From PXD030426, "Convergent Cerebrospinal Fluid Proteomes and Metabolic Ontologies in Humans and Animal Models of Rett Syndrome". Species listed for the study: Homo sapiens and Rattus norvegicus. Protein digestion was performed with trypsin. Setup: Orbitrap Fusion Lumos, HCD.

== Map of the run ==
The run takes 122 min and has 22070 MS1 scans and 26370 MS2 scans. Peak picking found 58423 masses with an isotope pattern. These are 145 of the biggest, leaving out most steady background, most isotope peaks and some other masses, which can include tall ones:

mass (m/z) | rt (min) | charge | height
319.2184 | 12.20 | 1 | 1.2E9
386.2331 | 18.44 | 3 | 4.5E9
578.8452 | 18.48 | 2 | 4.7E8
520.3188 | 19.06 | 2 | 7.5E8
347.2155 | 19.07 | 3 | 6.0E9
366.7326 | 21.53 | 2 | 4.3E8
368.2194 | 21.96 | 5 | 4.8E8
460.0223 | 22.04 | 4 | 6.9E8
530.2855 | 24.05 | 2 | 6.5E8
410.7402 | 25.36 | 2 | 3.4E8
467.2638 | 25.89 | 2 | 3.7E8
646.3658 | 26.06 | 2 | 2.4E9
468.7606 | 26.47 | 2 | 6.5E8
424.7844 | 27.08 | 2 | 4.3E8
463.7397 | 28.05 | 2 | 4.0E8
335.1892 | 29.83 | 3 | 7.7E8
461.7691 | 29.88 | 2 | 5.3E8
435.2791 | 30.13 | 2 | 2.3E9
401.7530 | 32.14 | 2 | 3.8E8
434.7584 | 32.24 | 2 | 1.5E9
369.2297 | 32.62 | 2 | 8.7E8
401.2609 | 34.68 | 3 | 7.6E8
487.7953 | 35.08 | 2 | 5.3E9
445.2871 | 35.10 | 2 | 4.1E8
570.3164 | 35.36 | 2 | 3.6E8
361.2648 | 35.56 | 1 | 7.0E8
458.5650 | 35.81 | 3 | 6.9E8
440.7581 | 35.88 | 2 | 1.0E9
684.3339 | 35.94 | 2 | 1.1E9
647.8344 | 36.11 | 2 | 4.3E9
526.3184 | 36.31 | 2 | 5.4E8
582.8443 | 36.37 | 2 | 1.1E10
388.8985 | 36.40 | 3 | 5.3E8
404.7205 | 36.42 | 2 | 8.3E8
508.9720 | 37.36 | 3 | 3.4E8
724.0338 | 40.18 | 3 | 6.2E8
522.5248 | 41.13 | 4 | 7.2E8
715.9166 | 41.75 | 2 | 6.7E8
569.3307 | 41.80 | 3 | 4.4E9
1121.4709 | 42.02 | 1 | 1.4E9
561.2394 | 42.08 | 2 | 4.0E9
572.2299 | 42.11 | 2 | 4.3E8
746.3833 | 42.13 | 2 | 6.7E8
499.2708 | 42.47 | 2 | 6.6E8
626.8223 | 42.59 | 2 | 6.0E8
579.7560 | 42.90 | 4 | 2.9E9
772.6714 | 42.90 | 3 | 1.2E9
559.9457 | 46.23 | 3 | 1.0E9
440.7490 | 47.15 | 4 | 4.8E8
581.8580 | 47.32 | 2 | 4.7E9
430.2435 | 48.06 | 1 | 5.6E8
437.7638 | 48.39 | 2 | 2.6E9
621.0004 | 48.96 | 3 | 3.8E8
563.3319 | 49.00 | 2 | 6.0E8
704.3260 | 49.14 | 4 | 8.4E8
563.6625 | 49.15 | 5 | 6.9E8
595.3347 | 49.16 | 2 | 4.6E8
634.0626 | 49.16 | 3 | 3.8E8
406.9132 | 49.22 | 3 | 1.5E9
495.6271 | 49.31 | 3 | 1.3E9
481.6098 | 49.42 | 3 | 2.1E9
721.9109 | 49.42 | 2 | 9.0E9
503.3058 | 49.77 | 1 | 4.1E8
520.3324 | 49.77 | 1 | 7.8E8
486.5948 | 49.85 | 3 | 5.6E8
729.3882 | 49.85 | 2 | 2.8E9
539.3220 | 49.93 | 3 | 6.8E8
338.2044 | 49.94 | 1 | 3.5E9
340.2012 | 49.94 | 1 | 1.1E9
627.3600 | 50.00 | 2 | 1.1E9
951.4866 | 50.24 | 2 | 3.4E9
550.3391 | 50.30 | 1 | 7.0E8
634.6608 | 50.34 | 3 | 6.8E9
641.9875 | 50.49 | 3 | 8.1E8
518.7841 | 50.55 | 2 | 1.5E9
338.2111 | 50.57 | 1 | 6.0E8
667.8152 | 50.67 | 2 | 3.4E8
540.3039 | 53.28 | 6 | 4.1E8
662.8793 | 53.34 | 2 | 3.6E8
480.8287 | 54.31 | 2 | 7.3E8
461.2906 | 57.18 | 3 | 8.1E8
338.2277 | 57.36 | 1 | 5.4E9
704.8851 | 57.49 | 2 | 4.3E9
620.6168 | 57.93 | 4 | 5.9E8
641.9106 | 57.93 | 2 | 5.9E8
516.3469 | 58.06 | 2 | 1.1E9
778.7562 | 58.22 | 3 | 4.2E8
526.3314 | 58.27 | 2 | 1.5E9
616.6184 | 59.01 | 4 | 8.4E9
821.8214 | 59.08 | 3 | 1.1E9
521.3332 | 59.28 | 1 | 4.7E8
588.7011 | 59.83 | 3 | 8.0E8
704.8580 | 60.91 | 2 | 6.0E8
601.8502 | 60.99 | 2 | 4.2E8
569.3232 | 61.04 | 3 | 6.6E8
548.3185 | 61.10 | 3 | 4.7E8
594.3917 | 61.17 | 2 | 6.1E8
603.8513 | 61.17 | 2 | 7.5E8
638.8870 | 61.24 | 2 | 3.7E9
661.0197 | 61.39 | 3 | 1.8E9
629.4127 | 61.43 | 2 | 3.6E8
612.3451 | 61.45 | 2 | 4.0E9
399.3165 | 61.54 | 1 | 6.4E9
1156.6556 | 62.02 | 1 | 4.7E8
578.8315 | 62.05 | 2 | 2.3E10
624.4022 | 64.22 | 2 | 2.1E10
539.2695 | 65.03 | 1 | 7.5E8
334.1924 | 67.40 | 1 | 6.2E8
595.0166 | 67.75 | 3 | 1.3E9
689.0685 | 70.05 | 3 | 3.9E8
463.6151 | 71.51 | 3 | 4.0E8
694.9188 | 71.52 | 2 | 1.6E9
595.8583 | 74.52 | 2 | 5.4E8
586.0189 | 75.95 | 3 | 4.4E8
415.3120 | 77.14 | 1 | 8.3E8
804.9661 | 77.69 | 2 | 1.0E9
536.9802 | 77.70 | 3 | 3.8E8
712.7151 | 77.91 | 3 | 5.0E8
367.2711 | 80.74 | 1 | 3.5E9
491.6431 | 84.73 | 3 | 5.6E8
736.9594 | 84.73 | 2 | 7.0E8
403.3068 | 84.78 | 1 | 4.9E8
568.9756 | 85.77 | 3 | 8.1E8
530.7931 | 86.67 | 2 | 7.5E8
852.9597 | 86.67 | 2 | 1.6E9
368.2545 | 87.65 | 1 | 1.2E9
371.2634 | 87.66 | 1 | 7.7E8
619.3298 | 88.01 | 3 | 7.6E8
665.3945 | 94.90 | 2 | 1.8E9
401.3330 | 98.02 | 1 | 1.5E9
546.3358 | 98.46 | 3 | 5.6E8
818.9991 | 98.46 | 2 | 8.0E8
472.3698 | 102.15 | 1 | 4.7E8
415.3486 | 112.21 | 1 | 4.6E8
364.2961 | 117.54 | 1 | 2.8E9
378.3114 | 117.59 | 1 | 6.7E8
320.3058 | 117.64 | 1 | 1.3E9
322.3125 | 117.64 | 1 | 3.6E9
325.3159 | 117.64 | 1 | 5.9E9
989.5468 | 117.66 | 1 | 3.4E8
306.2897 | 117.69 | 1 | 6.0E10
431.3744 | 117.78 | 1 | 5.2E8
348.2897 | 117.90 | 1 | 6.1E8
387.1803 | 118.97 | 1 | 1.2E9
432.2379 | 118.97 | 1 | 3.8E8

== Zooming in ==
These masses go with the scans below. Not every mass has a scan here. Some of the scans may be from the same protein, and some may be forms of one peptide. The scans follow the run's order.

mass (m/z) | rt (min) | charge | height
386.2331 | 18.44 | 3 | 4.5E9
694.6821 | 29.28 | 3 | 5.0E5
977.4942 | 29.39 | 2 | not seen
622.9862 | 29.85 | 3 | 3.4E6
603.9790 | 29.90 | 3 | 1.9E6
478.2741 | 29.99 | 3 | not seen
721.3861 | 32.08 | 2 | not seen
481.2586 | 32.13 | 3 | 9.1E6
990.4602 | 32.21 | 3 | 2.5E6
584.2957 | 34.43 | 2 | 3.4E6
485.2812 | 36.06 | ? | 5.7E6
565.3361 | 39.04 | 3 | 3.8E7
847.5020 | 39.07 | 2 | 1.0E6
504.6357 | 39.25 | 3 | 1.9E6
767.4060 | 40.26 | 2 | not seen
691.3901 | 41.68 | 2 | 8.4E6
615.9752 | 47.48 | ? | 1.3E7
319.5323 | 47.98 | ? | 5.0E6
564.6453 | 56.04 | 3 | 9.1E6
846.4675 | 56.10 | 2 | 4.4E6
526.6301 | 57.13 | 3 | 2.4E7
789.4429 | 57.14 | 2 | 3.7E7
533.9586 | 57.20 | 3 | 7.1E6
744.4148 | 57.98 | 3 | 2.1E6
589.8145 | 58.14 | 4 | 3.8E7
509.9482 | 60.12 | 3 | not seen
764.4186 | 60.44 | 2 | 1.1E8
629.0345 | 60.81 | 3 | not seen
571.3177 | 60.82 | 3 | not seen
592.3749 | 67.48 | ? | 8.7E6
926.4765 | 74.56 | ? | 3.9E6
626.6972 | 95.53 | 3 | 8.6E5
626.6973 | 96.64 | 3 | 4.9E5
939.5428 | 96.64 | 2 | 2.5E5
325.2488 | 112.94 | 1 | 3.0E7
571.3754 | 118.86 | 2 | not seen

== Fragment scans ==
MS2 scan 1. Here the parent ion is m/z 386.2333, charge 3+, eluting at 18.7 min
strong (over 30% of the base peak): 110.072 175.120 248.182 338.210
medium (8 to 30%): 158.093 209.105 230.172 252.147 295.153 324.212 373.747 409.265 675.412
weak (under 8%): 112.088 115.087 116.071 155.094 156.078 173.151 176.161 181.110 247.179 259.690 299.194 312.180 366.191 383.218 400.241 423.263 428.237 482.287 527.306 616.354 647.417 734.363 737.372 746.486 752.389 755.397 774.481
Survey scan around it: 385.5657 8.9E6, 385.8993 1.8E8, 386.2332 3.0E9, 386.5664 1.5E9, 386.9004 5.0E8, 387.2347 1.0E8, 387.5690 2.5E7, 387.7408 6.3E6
Assignments: Imm-H = 110.072, Imm-R-NH3 = 112.088, y1-NH3+ = 158.093, y1+ = 175.120, tag ion = 230.172, y2-NH3+ = 295.153, y2+ = 312.180, y3-NH3+ = 366.191, y3+ = 383.218, y6++ = 400.241, b5++ = 423.263, b4+ = 774.481
Best hit: (+229.16)-QLFRAHR (0.50)

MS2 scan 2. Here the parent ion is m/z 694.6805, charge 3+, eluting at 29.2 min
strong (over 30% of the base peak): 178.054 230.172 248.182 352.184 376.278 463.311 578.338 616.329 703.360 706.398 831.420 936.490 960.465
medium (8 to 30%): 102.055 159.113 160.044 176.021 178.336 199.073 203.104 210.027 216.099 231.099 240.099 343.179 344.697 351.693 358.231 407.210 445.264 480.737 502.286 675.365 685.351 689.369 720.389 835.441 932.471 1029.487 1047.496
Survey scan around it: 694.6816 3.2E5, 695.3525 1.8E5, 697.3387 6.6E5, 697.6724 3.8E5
Assignments: Imm-E = 102.055, internal-TE-CO = 203.104, internal-SQ = 216.099, tag ion = 230.172, internal-TE = 231.099, y4-H2O++ = 344.697, b1+ = 358.231, y1+ = 376.278, b2+ = 445.264, y2+ = 463.311, b3+ = 502.286, y3+ = 578.338, b4+ = 616.329, a5+ = 675.365, b5-H2O+ = 685.351, y4-NH3+ = 689.369, b5+ = 703.360, y4+ = 706.398, b6+ = 831.420, y5+ = 835.441, a7+ = 932.471, y6+ = 936.490, b7+ = 960.465, b8-H2O+ = 1029.487, b8+ = 1047.496
Best hit: (+229.16)-QSGNSQESVTEQDSK(+229.16) (0.99)

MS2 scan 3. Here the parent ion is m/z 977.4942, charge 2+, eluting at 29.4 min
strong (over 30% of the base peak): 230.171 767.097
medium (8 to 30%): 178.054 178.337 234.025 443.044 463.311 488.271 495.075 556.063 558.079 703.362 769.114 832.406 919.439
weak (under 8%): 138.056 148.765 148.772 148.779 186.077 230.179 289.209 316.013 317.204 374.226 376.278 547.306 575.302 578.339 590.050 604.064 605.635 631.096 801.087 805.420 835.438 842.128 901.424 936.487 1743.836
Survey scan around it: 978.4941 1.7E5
Against scan 2, this peptide measures about 128.05 Da lighter. Shared peaks include scan 2's y1+, y2+, y3+, y5+ and y6+. Shifted by that mass: that scan's b4+ to 488.271 (b3+ here), b5+ to 575.302 (b4+ here), b6+ to 703.362 (b5+ here), b7+ to 832.406 (b6+ here), b8+ to 919.439 (b7+ here).
Assignments: tag ion = 230.171, a1+ = 289.209, b1+ = 317.204, b2+ = 374.226, y1+ = 376.278, y2+ = 463.311, b3+ = 488.271, a4+ = 547.306, b4+ = 575.302, y3+ = 578.339, b5+ = 703.362, b6+ = 832.406, y5+ = 835.438, b7-H2O+ = 901.424, b7+ = 919.439, y6+ = 936.487
Best hit: (+229.16)-SGNSQESVTEQDSK(+229.16) (0.99)

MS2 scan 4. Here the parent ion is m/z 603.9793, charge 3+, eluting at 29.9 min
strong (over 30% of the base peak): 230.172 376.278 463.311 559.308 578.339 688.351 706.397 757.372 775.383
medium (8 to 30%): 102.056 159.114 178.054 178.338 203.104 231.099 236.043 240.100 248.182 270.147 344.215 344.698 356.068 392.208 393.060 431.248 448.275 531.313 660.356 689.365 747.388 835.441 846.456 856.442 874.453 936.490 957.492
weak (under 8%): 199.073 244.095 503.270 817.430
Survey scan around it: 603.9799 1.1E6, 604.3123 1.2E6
Compared with scan 3, the neutral mass is about 144.06 Da lighter. The peaks in common include scan 3's y1+, y2+, y3+, y5+ and y6+. Moved by the same mass: scan 3's b3+ to 344.215 (b1+ here), b4+ to 431.248 (b2+ here), b5+ to 559.308 (b3+ here), b6+ to 688.351 (b4+ here), b7+ to 775.383 (b5+ here).
Assignments: Imm-E = 102.056, internal-TE-CO = 203.104, tag ion = 230.172, internal-TE = 231.099, internal-QD = 244.095, b1+ = 344.215, y4-H2O++ = 344.698, y1+ = 376.278, b2+ = 431.248, y2+ = 463.311, a3+ = 531.313, b3+ = 559.308, y3+ = 578.339, a4+ = 660.356, b4+ = 688.351, y4-NH3+ = 689.365, y4+ = 706.397, a5+ = 747.388, b5-H2O+ = 757.372, b5+ = 775.383, y5-H2O+ = 817.430, y5+ = 835.441, a6+ = 846.456, b6-H2O+ = 856.442, b6+ = 874.453, y6+ = 936.490, b7-H2O+ = 957.492
Best hit: (+229.16)-NSQESVTEQDSK(+229.16) (0.99)

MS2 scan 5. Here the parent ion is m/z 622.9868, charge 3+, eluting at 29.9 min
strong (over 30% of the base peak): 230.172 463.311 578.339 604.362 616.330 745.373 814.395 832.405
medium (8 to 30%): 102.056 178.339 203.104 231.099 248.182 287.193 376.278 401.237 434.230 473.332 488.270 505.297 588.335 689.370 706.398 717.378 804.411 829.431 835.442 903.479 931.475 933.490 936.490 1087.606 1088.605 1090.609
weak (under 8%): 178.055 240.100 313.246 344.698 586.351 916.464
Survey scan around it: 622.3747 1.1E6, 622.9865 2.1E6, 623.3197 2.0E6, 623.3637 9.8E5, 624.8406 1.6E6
Compared with scan 4, the neutral mass is about 57.02 Da heavier. The peaks in common include that scan's y1+, y2+, y3+, y4+, y5+ and y6+. Moved by the same mass: scan 4's b1+ to 401.237 (b2+ here), b2+ to 488.270 (b3+ here), b3+ to 616.330 (b4+ here), b4+ to 745.373 (b5+ here), b5+ to 832.405 (b6+ here).
Assignments: Imm-E = 102.056, internal-TE-CO = 203.104, tag ion = 230.172, internal-TE = 231.099, b1+ = 287.193, y4-H2O++ = 344.698, y1+ = 376.278, b2+ = 401.237, y2+ = 463.311, b3+ = 488.270, y3+ = 578.339, a4+ = 588.335, b4+ = 616.330, y4-NH3+ = 689.370, y4+ = 706.398, a5+ = 717.378, b5+ = 745.373, a6+ = 804.411, b6-H2O+ = 814.395, b6+ = 832.405, y5+ = 835.442, a7+ = 903.479, b7+ = 931.475, y6+ = 936.490
Best hit: (+229.16)-GNSQESVTEQDSK(+229.16) (0.99)

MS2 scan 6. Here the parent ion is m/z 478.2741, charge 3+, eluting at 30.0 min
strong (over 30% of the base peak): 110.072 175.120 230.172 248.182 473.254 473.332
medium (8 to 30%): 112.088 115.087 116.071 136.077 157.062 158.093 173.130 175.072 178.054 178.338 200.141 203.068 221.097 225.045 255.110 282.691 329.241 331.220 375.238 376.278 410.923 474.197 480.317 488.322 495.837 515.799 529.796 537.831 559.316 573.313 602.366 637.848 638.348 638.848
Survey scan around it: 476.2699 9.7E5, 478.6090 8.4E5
Assignments: Imm-R-NH3 = 112.088, y1-NH3+ = 158.093, a2+ = 175.072, y1+ = 175.120, b2+ = 203.068, tag ion = 230.172, y3+ = 375.238, y8+++ = 410.923, b6++ = 473.254, b4+ = 474.197, y6++ = 480.317, y4+ = 488.322, b7++ = 529.796, y7++ = 537.831, b8++ = 573.313, y5+ = 602.366
Best hit: SDRDK(+229.16)NLSLR (0.99)

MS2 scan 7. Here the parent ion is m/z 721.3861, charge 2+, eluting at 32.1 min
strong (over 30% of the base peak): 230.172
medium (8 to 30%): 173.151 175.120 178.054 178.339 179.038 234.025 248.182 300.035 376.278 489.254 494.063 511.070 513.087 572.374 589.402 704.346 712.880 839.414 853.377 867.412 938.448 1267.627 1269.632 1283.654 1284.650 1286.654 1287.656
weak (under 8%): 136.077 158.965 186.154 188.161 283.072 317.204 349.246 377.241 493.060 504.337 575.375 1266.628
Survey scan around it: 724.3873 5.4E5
Assignments: y1+ = 175.120, tag ion = 230.172, a1+ = 349.246, b1+ = 377.241, y3-NH3+ = 572.374, y3+ = 589.402, p-NH3++ = 712.880, b5+ = 853.377
Best hit: (+229.16)-FSNC(+57.02)N(+0.98)GK(+229.16)R (0.45)

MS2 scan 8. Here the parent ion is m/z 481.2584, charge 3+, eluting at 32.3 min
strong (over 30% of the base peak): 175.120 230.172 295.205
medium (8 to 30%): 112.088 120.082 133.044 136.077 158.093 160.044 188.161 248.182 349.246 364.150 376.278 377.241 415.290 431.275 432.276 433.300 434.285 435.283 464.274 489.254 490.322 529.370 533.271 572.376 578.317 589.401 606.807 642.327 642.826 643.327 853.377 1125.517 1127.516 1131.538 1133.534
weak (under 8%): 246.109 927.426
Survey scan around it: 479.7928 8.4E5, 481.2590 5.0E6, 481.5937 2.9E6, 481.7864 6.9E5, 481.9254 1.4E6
Assignments: Imm-R-NH3 = 112.088, Imm-F = 120.082, Imm-C(cam) = 133.044, y1-NH3+ = 158.093, y1+ = 175.120, tag ion = 230.172, y3++ = 295.205, a1+ = 349.246, b1+ = 377.241, internal-GK(+229.16) = 415.290, b2+ = 464.274, y7++ = 533.271, y3-NH3+ = 572.376, b3+ = 578.317, y3+ = 589.401, b5+ = 853.377
Best hit: (+229.16)-FSNC(+57.02)N(+0.98)GK(+229.16)R (0.95)

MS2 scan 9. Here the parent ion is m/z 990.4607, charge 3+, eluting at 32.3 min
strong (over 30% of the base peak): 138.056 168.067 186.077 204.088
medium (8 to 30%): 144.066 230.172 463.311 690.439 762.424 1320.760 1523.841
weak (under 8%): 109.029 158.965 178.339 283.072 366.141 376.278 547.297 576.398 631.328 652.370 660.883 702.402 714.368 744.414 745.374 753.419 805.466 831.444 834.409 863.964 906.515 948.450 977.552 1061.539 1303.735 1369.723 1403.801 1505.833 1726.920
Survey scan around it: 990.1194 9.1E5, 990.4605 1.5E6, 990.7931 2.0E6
Assignments: HexNAc fragment = 138.056, HexNAc fragment = 144.066, HexNAc-2H2O = 168.067, HexNAc-H2O = 186.077, HexNAc = 204.088, tag ion = 230.172, HexHexNAc = 366.141, y1+ = 376.278, y2+ = 463.311, y3+ = 576.398, b4+ = 631.328, Y0++ = 660.883, y4+ = 690.439, b5+ = 745.374, Y1++ = 762.424, y5+ = 805.466, Y2++ = 863.964, y6+ = 906.515, y7+ = 977.552, Y0+ = 1320.760, Y1+ = 1523.841, Y2+ = 1726.920
Best hit: (+229.16)-NATDNISK(+229.16) carrying about 1648 Da of N-glycan of unsettled composition, taking the precursor as the M+1 isotope peak (0.90)

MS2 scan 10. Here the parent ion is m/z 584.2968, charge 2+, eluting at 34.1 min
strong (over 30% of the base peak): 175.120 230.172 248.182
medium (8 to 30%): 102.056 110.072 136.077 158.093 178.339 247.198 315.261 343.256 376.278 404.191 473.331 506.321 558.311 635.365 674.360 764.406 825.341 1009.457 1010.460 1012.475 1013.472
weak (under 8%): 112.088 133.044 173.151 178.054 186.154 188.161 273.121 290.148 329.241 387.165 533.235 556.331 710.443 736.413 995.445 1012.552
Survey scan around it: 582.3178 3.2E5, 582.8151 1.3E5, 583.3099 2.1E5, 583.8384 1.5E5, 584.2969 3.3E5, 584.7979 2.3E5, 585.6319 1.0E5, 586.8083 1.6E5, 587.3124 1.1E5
Assignments: Imm-E = 102.056, Imm-R-NH3 = 112.088, Imm-Y = 136.077, y1-NH3+ = 158.093, y1+ = 175.120, tag ion = 230.172, y2-NH3+ = 273.121, y2+ = 290.148, a1+ = 315.261, b1+ = 343.256, y3-NH3+ = 387.165, y3+ = 404.191, b2+ = 506.321, y4+ = 533.235, b3+ = 635.365, a4+ = 736.413, b4+ = 764.406, y6+ = 825.341
Best hit: (+229.16)-IYEENDR (0.99)

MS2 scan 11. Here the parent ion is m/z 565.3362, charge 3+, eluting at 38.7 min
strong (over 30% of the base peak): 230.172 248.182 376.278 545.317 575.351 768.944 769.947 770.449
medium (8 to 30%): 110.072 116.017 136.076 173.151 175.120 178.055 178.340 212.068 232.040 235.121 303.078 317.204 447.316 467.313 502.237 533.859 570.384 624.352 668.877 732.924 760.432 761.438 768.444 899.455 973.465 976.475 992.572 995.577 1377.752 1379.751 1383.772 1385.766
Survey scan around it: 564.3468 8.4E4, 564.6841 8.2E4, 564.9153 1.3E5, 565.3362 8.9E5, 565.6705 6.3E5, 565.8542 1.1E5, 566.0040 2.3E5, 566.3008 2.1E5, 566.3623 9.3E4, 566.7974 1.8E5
Assignments: tag ion = 230.172, b1+ = 317.204, y1+ = 376.278, y2+ = 447.316, y4++ = 467.313, b3+ = 545.317, y6++ = 575.351, b7++ = 624.352
Best hit: (+229.16)-SIDSEK(+229.16)EAK(+229.16) (0.99)

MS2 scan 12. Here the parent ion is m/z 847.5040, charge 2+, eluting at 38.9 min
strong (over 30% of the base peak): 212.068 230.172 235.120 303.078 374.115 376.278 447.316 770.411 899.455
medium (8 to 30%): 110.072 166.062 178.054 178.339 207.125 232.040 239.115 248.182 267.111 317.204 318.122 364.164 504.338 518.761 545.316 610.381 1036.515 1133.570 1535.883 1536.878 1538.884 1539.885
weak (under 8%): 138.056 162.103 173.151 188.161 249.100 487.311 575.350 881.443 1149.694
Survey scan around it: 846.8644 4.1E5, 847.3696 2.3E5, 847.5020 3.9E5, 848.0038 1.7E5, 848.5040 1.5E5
The same neutral mass as scan 11, at another charge and at about the same time. Recurring here: scan 11's b1+, b3+, y1+, y2+ and y6++.
Assignments: tag ion = 230.172, b1+ = 317.204, y1+ = 376.278, y2+ = 447.316, b3+ = 545.316, y6++ = 575.350, y6+ = 1149.694
Best hit: (+229.16)-SIDSEK(+229.16)EAK(+229.16) (0.98)

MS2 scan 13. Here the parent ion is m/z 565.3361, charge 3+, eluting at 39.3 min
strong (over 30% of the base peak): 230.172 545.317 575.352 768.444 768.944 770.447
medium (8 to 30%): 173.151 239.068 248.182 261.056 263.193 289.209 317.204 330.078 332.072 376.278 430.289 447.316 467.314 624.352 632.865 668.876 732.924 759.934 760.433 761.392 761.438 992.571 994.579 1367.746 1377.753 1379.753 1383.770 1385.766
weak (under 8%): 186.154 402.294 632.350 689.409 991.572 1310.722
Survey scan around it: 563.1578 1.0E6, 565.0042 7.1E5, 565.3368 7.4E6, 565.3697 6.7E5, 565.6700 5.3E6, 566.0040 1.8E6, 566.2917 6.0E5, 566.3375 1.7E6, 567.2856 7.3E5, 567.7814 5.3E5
The same precursor as scan 11. Recurring here: that scan's b1+, b3+, b7++, y1+, y2+, y4++ and y6++.
Assignments: tag ion = 230.172, a1+ = 289.209, b1+ = 317.204, y1+ = 376.278, a2+ = 402.294, b2+ = 430.289, y2+ = 447.316, y4++ = 467.314, b3+ = 545.317, y6++ = 575.352, b7++ = 624.352, b4+ = 632.350, y7++ = 632.865, y8++ = 689.409, b5+ = 761.392
Best hit: (+229.16)-SIDSEK(+229.16)EAK(+229.16) (0.99)

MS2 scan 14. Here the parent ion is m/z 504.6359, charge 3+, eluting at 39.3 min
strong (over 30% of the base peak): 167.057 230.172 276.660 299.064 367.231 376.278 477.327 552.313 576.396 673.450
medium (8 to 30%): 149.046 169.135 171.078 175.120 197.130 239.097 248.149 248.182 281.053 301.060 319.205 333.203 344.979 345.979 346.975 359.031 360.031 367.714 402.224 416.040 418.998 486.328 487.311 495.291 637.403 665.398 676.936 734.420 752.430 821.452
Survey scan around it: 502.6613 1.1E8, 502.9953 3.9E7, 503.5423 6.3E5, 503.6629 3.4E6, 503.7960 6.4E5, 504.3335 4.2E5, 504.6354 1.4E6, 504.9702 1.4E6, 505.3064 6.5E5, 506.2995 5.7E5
Assignments: internal-PV-CO = 169.135, internal-PV = 197.130, tag ion = 230.172, b2++ = 248.149, b3++ = 276.660, b4++ = 333.203, b1+ = 367.231, b5-H2O++ = 367.714, y1+ = 376.278, y2+ = 477.327, b2+ = 495.291, b3+ = 552.313, y3+ = 576.396, a4+ = 637.403, b4+ = 665.398, y4+ = 673.450, b5-H2O+ = 734.420, b5+ = 752.430, b6-H2O+ = 821.452
Best hit: (+229.16)-HQGLSSPVTK(+229.16) (0.99)

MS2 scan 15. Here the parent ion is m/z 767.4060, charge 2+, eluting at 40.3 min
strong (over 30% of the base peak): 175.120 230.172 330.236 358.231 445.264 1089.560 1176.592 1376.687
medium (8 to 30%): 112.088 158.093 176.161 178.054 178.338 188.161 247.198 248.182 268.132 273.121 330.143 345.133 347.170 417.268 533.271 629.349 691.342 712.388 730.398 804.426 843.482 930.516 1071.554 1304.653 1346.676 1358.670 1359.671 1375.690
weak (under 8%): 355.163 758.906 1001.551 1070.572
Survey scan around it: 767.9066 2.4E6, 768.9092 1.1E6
Assignments: Imm-R-NH3 = 112.088, y1-NH3+ = 158.093, y1+ = 175.120, tag ion = 230.172, y2-NH3+ = 273.121, y3-NH3+ = 330.143, a1+ = 330.236, y3+ = 347.170, b1+ = 358.231, a2+ = 417.268, b2+ = 445.264, y5+ = 533.271, b4+ = 629.349, y7+ = 691.342, b5-H2O+ = 712.388, b5+ = 730.398, p-NH3++ = 758.906, y8+ = 804.426, b6+ = 843.482, b7+ = 930.516, b8+ = 1001.551, b9-H2O+ = 1070.572, b9-NH3+ = 1071.554, y11+ = 1089.560, y12+ = 1176.592
Best hit: (+229.16)-QSPSTLSASVGDR (0.99)

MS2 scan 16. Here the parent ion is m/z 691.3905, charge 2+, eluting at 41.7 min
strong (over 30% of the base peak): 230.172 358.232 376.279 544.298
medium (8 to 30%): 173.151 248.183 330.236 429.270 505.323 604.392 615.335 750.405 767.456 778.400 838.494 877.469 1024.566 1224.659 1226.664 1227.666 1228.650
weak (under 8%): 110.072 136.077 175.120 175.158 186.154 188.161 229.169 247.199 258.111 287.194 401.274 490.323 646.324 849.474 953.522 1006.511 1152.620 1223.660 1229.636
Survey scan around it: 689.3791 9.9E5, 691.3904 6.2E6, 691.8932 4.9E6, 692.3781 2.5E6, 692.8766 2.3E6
Assignments: Imm-Y = 136.077, tag ion = 230.172, internal-ADA = 258.111, a1+ = 330.236, b1+ = 358.232, y1+ = 376.279, a2+ = 401.274, b2+ = 429.270, y2+ = 505.323, b3+ = 544.298, y3+ = 604.392, b4+ = 615.335, a5+ = 750.405, y4+ = 767.456, b5+ = 778.400, y5+ = 838.494, a6+ = 849.474, b6+ = 877.469, y6+ = 953.522, b7+ = 1006.511, y7+ = 1024.566
Best hit: (+229.16)-QADAYVEK(+229.16) (0.99)

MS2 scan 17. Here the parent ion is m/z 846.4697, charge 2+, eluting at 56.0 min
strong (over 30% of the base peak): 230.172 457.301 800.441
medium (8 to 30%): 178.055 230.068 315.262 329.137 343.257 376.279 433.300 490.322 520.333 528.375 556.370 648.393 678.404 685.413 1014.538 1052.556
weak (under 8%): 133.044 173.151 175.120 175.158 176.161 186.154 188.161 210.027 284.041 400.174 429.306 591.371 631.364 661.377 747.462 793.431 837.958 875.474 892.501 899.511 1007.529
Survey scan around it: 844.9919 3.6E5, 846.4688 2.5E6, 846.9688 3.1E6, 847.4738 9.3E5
Assignments: tag ion = 230.172, a1+ = 315.262, b1+ = 343.257, a2+ = 429.306, b2+ = 457.301, y2+ = 490.322, a3+ = 528.375, b3+ = 556.370, y3+ = 591.371, y4-NH3+ = 661.377, y4+ = 678.404, b4+ = 685.413, y5+ = 793.431, b5+ = 800.441, p-NH3++ = 837.958, y6-NH3+ = 875.474, y6+ = 892.501, b6+ = 899.511, y7+ = 1007.529, b7+ = 1014.538
Best hit: (+229.16)-LNVEDVDSTK(+229.16)N (0.90)

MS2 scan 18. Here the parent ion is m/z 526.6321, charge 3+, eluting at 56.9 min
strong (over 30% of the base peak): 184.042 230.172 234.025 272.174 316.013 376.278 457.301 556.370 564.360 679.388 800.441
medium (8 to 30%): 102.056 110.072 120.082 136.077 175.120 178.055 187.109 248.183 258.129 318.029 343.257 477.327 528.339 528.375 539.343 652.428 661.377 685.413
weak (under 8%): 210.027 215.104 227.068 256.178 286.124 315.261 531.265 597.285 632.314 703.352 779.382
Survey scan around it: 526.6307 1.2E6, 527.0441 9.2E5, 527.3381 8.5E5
Compared with scan 17, the neutral mass is about 114.05 Da lighter. Recurring here: that scan's b1+, b2+, b3+, b4+ and b5+. Shifted by that mass: scan 17's y2+ to 376.278 (y1+ here), y3+ to 477.327 (y2+ here), y4+ to 564.360 (y3+ here), y5+ to 679.388 (y4+ here).
Assignments: Imm-E = 102.056, internal-DV-CO = 187.109, internal-DV = 215.104, tag ion = 230.172, a1+ = 315.261, b1+ = 343.257, y1+ = 376.278, b2+ = 457.301, y2+ = 477.327, a3+ = 528.375, b3-NH3+ = 539.343, b3+ = 556.370, y3+ = 564.360, y4-H2O+ = 661.377, y4+ = 679.388, b4+ = 685.413, b5+ = 800.441
Best hit: (+229.16)-LNVEDVDSTK(+229.16) (0.99)

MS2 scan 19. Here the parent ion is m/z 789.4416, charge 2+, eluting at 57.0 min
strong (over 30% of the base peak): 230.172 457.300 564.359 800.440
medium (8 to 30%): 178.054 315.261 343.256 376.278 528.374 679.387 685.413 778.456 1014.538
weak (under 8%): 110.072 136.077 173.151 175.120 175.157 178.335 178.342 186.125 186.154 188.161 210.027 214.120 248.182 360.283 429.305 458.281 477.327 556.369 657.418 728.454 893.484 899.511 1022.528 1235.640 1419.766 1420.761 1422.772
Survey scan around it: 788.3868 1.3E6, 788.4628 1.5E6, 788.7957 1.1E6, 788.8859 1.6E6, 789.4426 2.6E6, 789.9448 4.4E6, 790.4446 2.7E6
The same neutral mass as scan 18, at another charge and at about the same time. The peaks in common include scan 18's b2+, b3+, b4+, b5+, y1+, y2+, y3+ and y4+.
Assignments: internal-NV-CO = 186.125, internal-NV = 214.120, tag ion = 230.172, a1+ = 315.261, b1+ = 343.256, y1+ = 376.278, a2+ = 429.305, b2+ = 457.300, y2+ = 477.327, a3+ = 528.374, b3+ = 556.369, y3+ = 564.359, a4+ = 657.418, y4+ = 679.387, b4+ = 685.413, y5+ = 778.456, b5+ = 800.440, y6+ = 893.484, b6+ = 899.511, b7+ = 1014.538, y7+ = 1022.528, y9+ = 1235.640
Best hit: (+229.16)-LNVEDVDSTK(+229.16) (0.99)

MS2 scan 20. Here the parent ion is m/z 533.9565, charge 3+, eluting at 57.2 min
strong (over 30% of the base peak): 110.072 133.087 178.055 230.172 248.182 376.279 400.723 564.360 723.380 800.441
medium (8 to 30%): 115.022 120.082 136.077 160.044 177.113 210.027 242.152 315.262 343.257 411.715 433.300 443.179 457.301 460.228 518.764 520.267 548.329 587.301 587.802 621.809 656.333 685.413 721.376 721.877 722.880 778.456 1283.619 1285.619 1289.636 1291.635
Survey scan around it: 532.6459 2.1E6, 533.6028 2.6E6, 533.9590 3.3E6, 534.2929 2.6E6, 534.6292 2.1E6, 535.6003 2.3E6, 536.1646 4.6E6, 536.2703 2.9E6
Compared with scan 18, this peptide measures about 21.97 Da heavier. The peaks in common include that scan's b1+, b2+, b4+, b5+, y1+ and y3+.
Assignments: tag ion = 230.172, a1+ = 315.262, b1+ = 343.257, y1+ = 376.279, y5++ = 400.723, b2+ = 457.301, y3+ = 564.360, b4+ = 685.413, b5+ = 800.441
Best hit: (+229.16)-LNVEDVDSTK(+229.16) with a sodium ion in place of a proton (+21.982 Da) (unlocalised) (0.90)

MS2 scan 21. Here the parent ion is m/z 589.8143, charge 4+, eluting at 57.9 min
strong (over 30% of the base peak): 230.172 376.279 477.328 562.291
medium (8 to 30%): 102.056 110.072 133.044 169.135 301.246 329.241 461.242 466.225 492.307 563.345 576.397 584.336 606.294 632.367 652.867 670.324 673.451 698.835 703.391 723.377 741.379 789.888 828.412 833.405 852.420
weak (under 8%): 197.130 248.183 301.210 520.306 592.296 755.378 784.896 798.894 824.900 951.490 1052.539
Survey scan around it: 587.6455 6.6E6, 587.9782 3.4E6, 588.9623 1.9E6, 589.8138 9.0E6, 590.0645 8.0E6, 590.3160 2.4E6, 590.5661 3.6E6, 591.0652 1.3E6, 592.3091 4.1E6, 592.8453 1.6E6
Assignments: no ion series assigned
Best hit: unidentified

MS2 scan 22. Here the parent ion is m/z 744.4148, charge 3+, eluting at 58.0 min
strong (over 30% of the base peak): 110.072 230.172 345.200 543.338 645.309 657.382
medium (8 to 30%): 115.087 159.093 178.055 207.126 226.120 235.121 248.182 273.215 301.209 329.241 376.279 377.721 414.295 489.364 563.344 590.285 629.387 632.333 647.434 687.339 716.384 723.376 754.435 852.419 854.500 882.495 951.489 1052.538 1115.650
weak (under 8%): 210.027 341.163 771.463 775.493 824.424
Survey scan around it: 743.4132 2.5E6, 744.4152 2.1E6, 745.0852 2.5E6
Assignments: Imm-H = 110.072, Imm-W = 159.093, internal-PH-CO = 207.126, internal-PQ = 226.120, tag ion = 230.172, internal-PH = 235.121, a1+ = 273.215, b1+ = 301.209, internal-PGW = 341.163, y1+ = 376.279, b2+ = 414.295, y2+ = 489.364, b3+ = 543.338, a4+ = 629.387, y4+ = 647.434, b4+ = 657.382, b5+ = 754.435, y5+ = 775.493, a6+ = 854.500, b6+ = 882.495, y8+ = 1115.650
Best hit: (+229.16)-ALENPQPHPGWQGTLK(+229.16) (0.99)

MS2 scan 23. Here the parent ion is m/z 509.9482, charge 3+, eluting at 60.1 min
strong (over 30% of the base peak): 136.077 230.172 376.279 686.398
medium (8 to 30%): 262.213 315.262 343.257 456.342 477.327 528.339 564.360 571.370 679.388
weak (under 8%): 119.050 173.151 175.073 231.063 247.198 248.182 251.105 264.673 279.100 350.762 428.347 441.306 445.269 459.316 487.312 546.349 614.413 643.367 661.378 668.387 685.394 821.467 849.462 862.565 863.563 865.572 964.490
Assignments: Imm-Y = 136.077, tag ion = 230.172, internal-DD = 231.063, internal-DY-CO = 251.105, internal-DY = 279.100, a1+ = 315.262, b1+ = 343.257, y1+ = 376.279, a2+ = 428.347, b2+ = 456.342, y2-H2O+ = 459.316, y2+ = 477.327, y3-H2O+ = 546.349, y3+ = 564.360, b3+ = 571.370, y4-H2O+ = 661.378, b4-H2O+ = 668.387, y4+ = 679.388, b4+ = 686.398, a5+ = 821.467, b5+ = 849.462, b6+ = 964.490
Best hit: (+229.16)-LIDDYDSTK(+229.16) (0.99)

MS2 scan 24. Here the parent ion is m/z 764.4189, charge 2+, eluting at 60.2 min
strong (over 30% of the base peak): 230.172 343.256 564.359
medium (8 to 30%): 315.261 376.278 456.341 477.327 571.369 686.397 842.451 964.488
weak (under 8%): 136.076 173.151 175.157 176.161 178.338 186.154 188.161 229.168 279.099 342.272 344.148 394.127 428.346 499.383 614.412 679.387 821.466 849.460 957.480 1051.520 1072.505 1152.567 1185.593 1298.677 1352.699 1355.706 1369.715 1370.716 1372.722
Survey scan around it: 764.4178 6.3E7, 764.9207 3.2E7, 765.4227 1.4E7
The same neutral mass as scan 23, in a different charge state and at about the same time. Recurring here: that scan's b3+, b4+, b5+, b6+, y1+, y2+, y3+ and y4+.
Assignments: Imm-Y = 136.076, tag ion = 230.172, internal-DY = 279.099, a1+ = 315.261, b1+ = 343.256, internal-IDD = 344.148, y1+ = 376.278, internal-DDY = 394.127, a2+ = 428.346, b2+ = 456.341, y2+ = 477.327, y3+ = 564.359, b3+ = 571.369, y4+ = 679.387, b4+ = 686.397, a5+ = 821.466, y5+ = 842.451, b5+ = 849.460, y6+ = 957.480, b6+ = 964.488, b7+ = 1051.520, y7+ = 1072.505, b8+ = 1152.567, y8+ = 1185.593
Best hit: (+229.16)-LIDDYDSTK(+229.16) (0.99)

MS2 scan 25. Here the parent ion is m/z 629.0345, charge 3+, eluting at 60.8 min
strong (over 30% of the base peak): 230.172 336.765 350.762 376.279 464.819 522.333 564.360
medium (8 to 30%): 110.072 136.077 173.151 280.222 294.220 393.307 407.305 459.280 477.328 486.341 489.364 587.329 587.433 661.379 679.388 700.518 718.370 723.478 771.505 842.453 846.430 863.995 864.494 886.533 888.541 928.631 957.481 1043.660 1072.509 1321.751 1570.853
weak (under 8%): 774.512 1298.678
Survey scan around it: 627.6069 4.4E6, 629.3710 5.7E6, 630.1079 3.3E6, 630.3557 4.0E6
Relative to scan 24, the neutral mass is about 357.26 Da heavier. Recurring here: that scan's y1+, y2+, y3+, y4+, y5+, y6+ and y7+. Shifted by that mass: scan 24's b1+ to 700.518 (b2+ here), b3+ to 928.631 (b4+ here), b4+ to 1043.660 (b5+ here), b6+ to 1321.751 (b7+ here).
Assignments: Imm-Y = 136.077, tag ion = 230.172, b1++ = 294.220, b2++ = 350.762, y1+ = 376.279, b3++ = 407.305, b4++ = 464.819, y2+ = 477.328, b5++ = 522.333, y3+ = 564.360, b1+ = 587.433, b7++ = 661.379, y4+ = 679.388, b2+ = 700.518, y5+ = 842.453, b4+ = 928.631, y6+ = 957.481, b5+ = 1043.660, y7+ = 1072.509, y9+ = 1298.678, b7+ = 1321.751
Best hit: (+229.16)-K(+229.16)LIDDYDSTK(+229.16) (0.99)

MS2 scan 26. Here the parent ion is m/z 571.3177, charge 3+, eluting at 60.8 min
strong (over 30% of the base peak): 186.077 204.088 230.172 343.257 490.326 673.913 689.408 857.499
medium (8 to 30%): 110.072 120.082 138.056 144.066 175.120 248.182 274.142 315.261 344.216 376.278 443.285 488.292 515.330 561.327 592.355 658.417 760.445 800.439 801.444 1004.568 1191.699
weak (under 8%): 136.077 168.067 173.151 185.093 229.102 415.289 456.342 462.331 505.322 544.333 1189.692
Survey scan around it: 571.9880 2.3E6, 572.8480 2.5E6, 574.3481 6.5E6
Assignments: Imm-F = 120.082, HexNAc fragment = 138.056, HexNAc fragment = 144.066, HexNAc-2H2O = 168.067, internal-PS = 185.093, HexNAc-H2O = 186.077, HexNAc = 204.088, tag ion = 230.172, a1+ = 315.261, b1+ = 343.257, y1+ = 376.278, a2+ = 462.331, y2-NH3+ = 488.292, b2+ = 490.326, y2+ = 505.322, y3+ = 592.355, b4+ = 658.417, Y0++ = 673.913, y4+ = 689.408, y5+ = 760.445, y6+ = 857.499, y7+ = 1004.568
Best hit: (+229.16)-LFPAPS(+365.13)EK(+229.16) (0.90)

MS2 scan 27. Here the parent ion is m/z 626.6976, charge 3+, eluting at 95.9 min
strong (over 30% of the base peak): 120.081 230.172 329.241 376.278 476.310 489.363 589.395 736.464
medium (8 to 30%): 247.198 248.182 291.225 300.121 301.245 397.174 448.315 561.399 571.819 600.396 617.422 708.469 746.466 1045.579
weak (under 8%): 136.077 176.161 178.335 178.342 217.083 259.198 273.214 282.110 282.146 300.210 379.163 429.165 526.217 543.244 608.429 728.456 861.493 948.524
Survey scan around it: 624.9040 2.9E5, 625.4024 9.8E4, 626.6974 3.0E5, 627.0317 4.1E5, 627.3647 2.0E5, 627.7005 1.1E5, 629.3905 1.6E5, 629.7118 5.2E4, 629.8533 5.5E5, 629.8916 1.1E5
Assignments: Imm-F = 120.081, tag ion = 230.172, internal-PSD-H2O = 282.110, internal-PPS = 282.146, internal-PSD = 300.121, a1+ = 301.245, b1+ = 329.241, y1+ = 376.278, internal-PPSD = 397.174, internal-PSDE = 429.165, a2+ = 448.315, b2+ = 476.310, y2+ = 489.363, internal-PPSDE = 526.217, a3+ = 561.399, y8++ = 571.819, b3+ = 589.395, y3-NH3+ = 600.396, y3+ = 617.422, a4+ = 708.469, y4-H2O+ = 728.456, b4+ = 736.464, y4+ = 746.466, y5+ = 861.493, y6+ = 948.524, y7+ = 1045.579
Best hit: (+229.16)-VFIFPPSDEQLK(+229.16) (0.99)

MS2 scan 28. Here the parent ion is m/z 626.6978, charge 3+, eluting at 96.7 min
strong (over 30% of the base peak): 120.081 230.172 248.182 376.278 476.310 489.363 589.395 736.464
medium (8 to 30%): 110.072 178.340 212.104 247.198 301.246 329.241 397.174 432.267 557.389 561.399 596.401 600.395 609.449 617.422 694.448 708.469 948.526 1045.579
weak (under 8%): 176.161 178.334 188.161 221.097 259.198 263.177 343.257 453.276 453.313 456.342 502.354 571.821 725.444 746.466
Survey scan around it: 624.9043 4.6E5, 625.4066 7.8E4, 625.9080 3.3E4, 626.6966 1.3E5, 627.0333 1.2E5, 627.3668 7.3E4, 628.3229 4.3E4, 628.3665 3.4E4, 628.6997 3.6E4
Same precursor as scan 27. The peaks in common include scan 27's b4+, y1+, y2+, y3+, y4+, y6+, y7+ and y8++.
Assignments: Imm-F = 120.081, tag ion = 230.172, a1+ = 301.246, b1+ = 329.241, y1+ = 376.278, internal-PPSD = 397.174, b2+ = 476.310, y2+ = 489.363, a3+ = 561.399, y8++ = 571.821, b3+ = 589.395, y3-NH3+ = 600.395, y3+ = 617.422, a4+ = 708.469, b4+ = 736.464, y4+ = 746.466, y6+ = 948.526, y7+ = 1045.579
Best hit: (+229.16)-VFIFPPSDEQLK(+229.16) (0.99)

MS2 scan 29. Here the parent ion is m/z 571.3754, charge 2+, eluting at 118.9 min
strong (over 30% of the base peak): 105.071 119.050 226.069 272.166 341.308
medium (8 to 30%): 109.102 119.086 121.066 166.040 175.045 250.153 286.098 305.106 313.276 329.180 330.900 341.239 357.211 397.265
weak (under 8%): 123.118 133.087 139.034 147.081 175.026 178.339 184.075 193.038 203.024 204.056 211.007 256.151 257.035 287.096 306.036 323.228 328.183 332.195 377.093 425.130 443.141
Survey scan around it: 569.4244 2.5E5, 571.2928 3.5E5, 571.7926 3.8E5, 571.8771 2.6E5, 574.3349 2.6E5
Assignments: no ion series assigned
Best hit: not identified

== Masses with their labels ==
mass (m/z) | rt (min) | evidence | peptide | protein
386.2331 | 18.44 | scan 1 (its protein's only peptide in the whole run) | (+229.16)-QLFRAHR (uncertain) | Arpp21, if the peptide is right (rests on one peptide)
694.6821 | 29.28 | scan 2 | (+229.16)-QSGNSQESVTEQDSK(+229.16) | Immunoglobulin kappa light chain (P0DOX7) (or a close relative)
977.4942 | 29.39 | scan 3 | (+229.16)-SGNSQESVTEQDSK(+229.16) | Immunoglobulin kappa light chain (P0DOX7) (or a close relative)
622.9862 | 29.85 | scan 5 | (+229.16)-GNSQESVTEQDSK(+229.16) | Immunoglobulin kappa light chain (P0DOX7) (or a close relative)
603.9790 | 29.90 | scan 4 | (+229.16)-NSQESVTEQDSK(+229.16) | Immunoglobulin kappa light chain (P0DOX7) (or a close relative)
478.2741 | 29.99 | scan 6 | SDRDK(+229.16)NLSLR | CDH2
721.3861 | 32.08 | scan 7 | (+229.16)-FSNC(+57.02)N(+0.98)GK(+229.16)R (only a guess) | CDH2, if the peptide is right
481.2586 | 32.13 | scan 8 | (+229.16)-FSNC(+57.02)N(+0.98)GK(+229.16)R | CDH2
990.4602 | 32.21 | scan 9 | (+229.16)-NATDNISK(+229.16) plus an N-glycan near 1648 Da; its composition is open, taking the precursor as the M+1 isotope peak | SCG3
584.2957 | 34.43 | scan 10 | (+229.16)-IYEENDR | SCG3
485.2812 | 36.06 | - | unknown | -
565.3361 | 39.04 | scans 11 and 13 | (+229.16)-SIDSEK(+229.16)EAK(+229.16) | SCG3
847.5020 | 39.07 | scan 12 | (+229.16)-SIDSEK(+229.16)EAK(+229.16) | SCG3
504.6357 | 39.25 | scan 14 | (+229.16)-HQGLSSPVTK(+229.16) | Immunoglobulin kappa light chain (P0DOX7) (or a close relative)
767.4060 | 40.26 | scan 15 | (+229.16)-QSPSTLSASVGDR | Immunoglobulin kappa light chain (P0DOX7) (or a close relative)
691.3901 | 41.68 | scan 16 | (+229.16)-QADAYVEK(+229.16) | SCG3
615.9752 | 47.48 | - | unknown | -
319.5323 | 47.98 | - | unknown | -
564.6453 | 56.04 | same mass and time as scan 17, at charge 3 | (+229.16)-LNVEDVDSTK(+229.16)N | SCG3
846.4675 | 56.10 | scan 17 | (+229.16)-LNVEDVDSTK(+229.16)N | SCG3
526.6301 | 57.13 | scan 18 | (+229.16)-LNVEDVDSTK(+229.16) | SCG3
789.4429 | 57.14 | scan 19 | (+229.16)-LNVEDVDSTK(+229.16) | SCG3
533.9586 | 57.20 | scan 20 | (+229.16)-LNVEDVDSTK(+229.16) with a sodium ion in place of a proton (+21.982 Da); the site is not settled | SCG3
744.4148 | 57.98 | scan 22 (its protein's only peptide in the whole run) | (+229.16)-ALENPQPHPGWQGTLK(+229.16) | CEL (rests on one peptide)
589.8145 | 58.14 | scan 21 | unknown | -
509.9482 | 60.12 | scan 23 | (+229.16)-LIDDYDSTK(+229.16) | SCG3
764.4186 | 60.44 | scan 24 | (+229.16)-LIDDYDSTK(+229.16) | SCG3
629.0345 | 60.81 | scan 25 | (+229.16)-K(+229.16)LIDDYDSTK(+229.16) | SCG3
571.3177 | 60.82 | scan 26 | (+229.16)-LFPAPS(+365.13)EK(+229.16) | SCG3
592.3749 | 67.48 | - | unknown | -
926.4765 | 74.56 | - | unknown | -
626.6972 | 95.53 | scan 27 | (+229.16)-VFIFPPSDEQLK(+229.16) | Immunoglobulin kappa light chain (P0DOX7) (or a close relative)
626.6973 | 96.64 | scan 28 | (+229.16)-VFIFPPSDEQLK(+229.16) | Immunoglobulin kappa light chain (P0DOX7) (or a close relative)
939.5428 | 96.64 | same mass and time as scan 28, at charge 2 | (+229.16)-VFIFPPSDEQLK(+229.16) | Immunoglobulin kappa light chain (P0DOX7) (or a close relative)
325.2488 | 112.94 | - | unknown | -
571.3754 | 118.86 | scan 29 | unknown | -

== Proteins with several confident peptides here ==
- Scans 2, 3, 4, 5, 14, 15, 27 and 28: 7 peptides of Immunoglobulin kappa light chain (P0DOX7, Homo sapiens). These scans cover residues 6-18, 115-126, 155-169 and 198-207 of its 214 residues. Each could also come from a close relative.
- Scans 6 and 8: 2 peptides of Cadherin-2 (CDH2, P19022, Homo sapiens). These scans cover residues 60-67 and 185-194 of its 906 residues. Scan 7 may belong here too.
- Scans 9, 10, 11, 12, 13, 16, 17, 18, 19, 20, 23, 24, 25 and 26: 9 peptides of Secretogranin-3 (SCG3, Q8WXD2, Homo sapiens). These scans cover residues 103-113, 115-124, 159-165, 286-294, 346-361 and 443-450 of its 468 residues.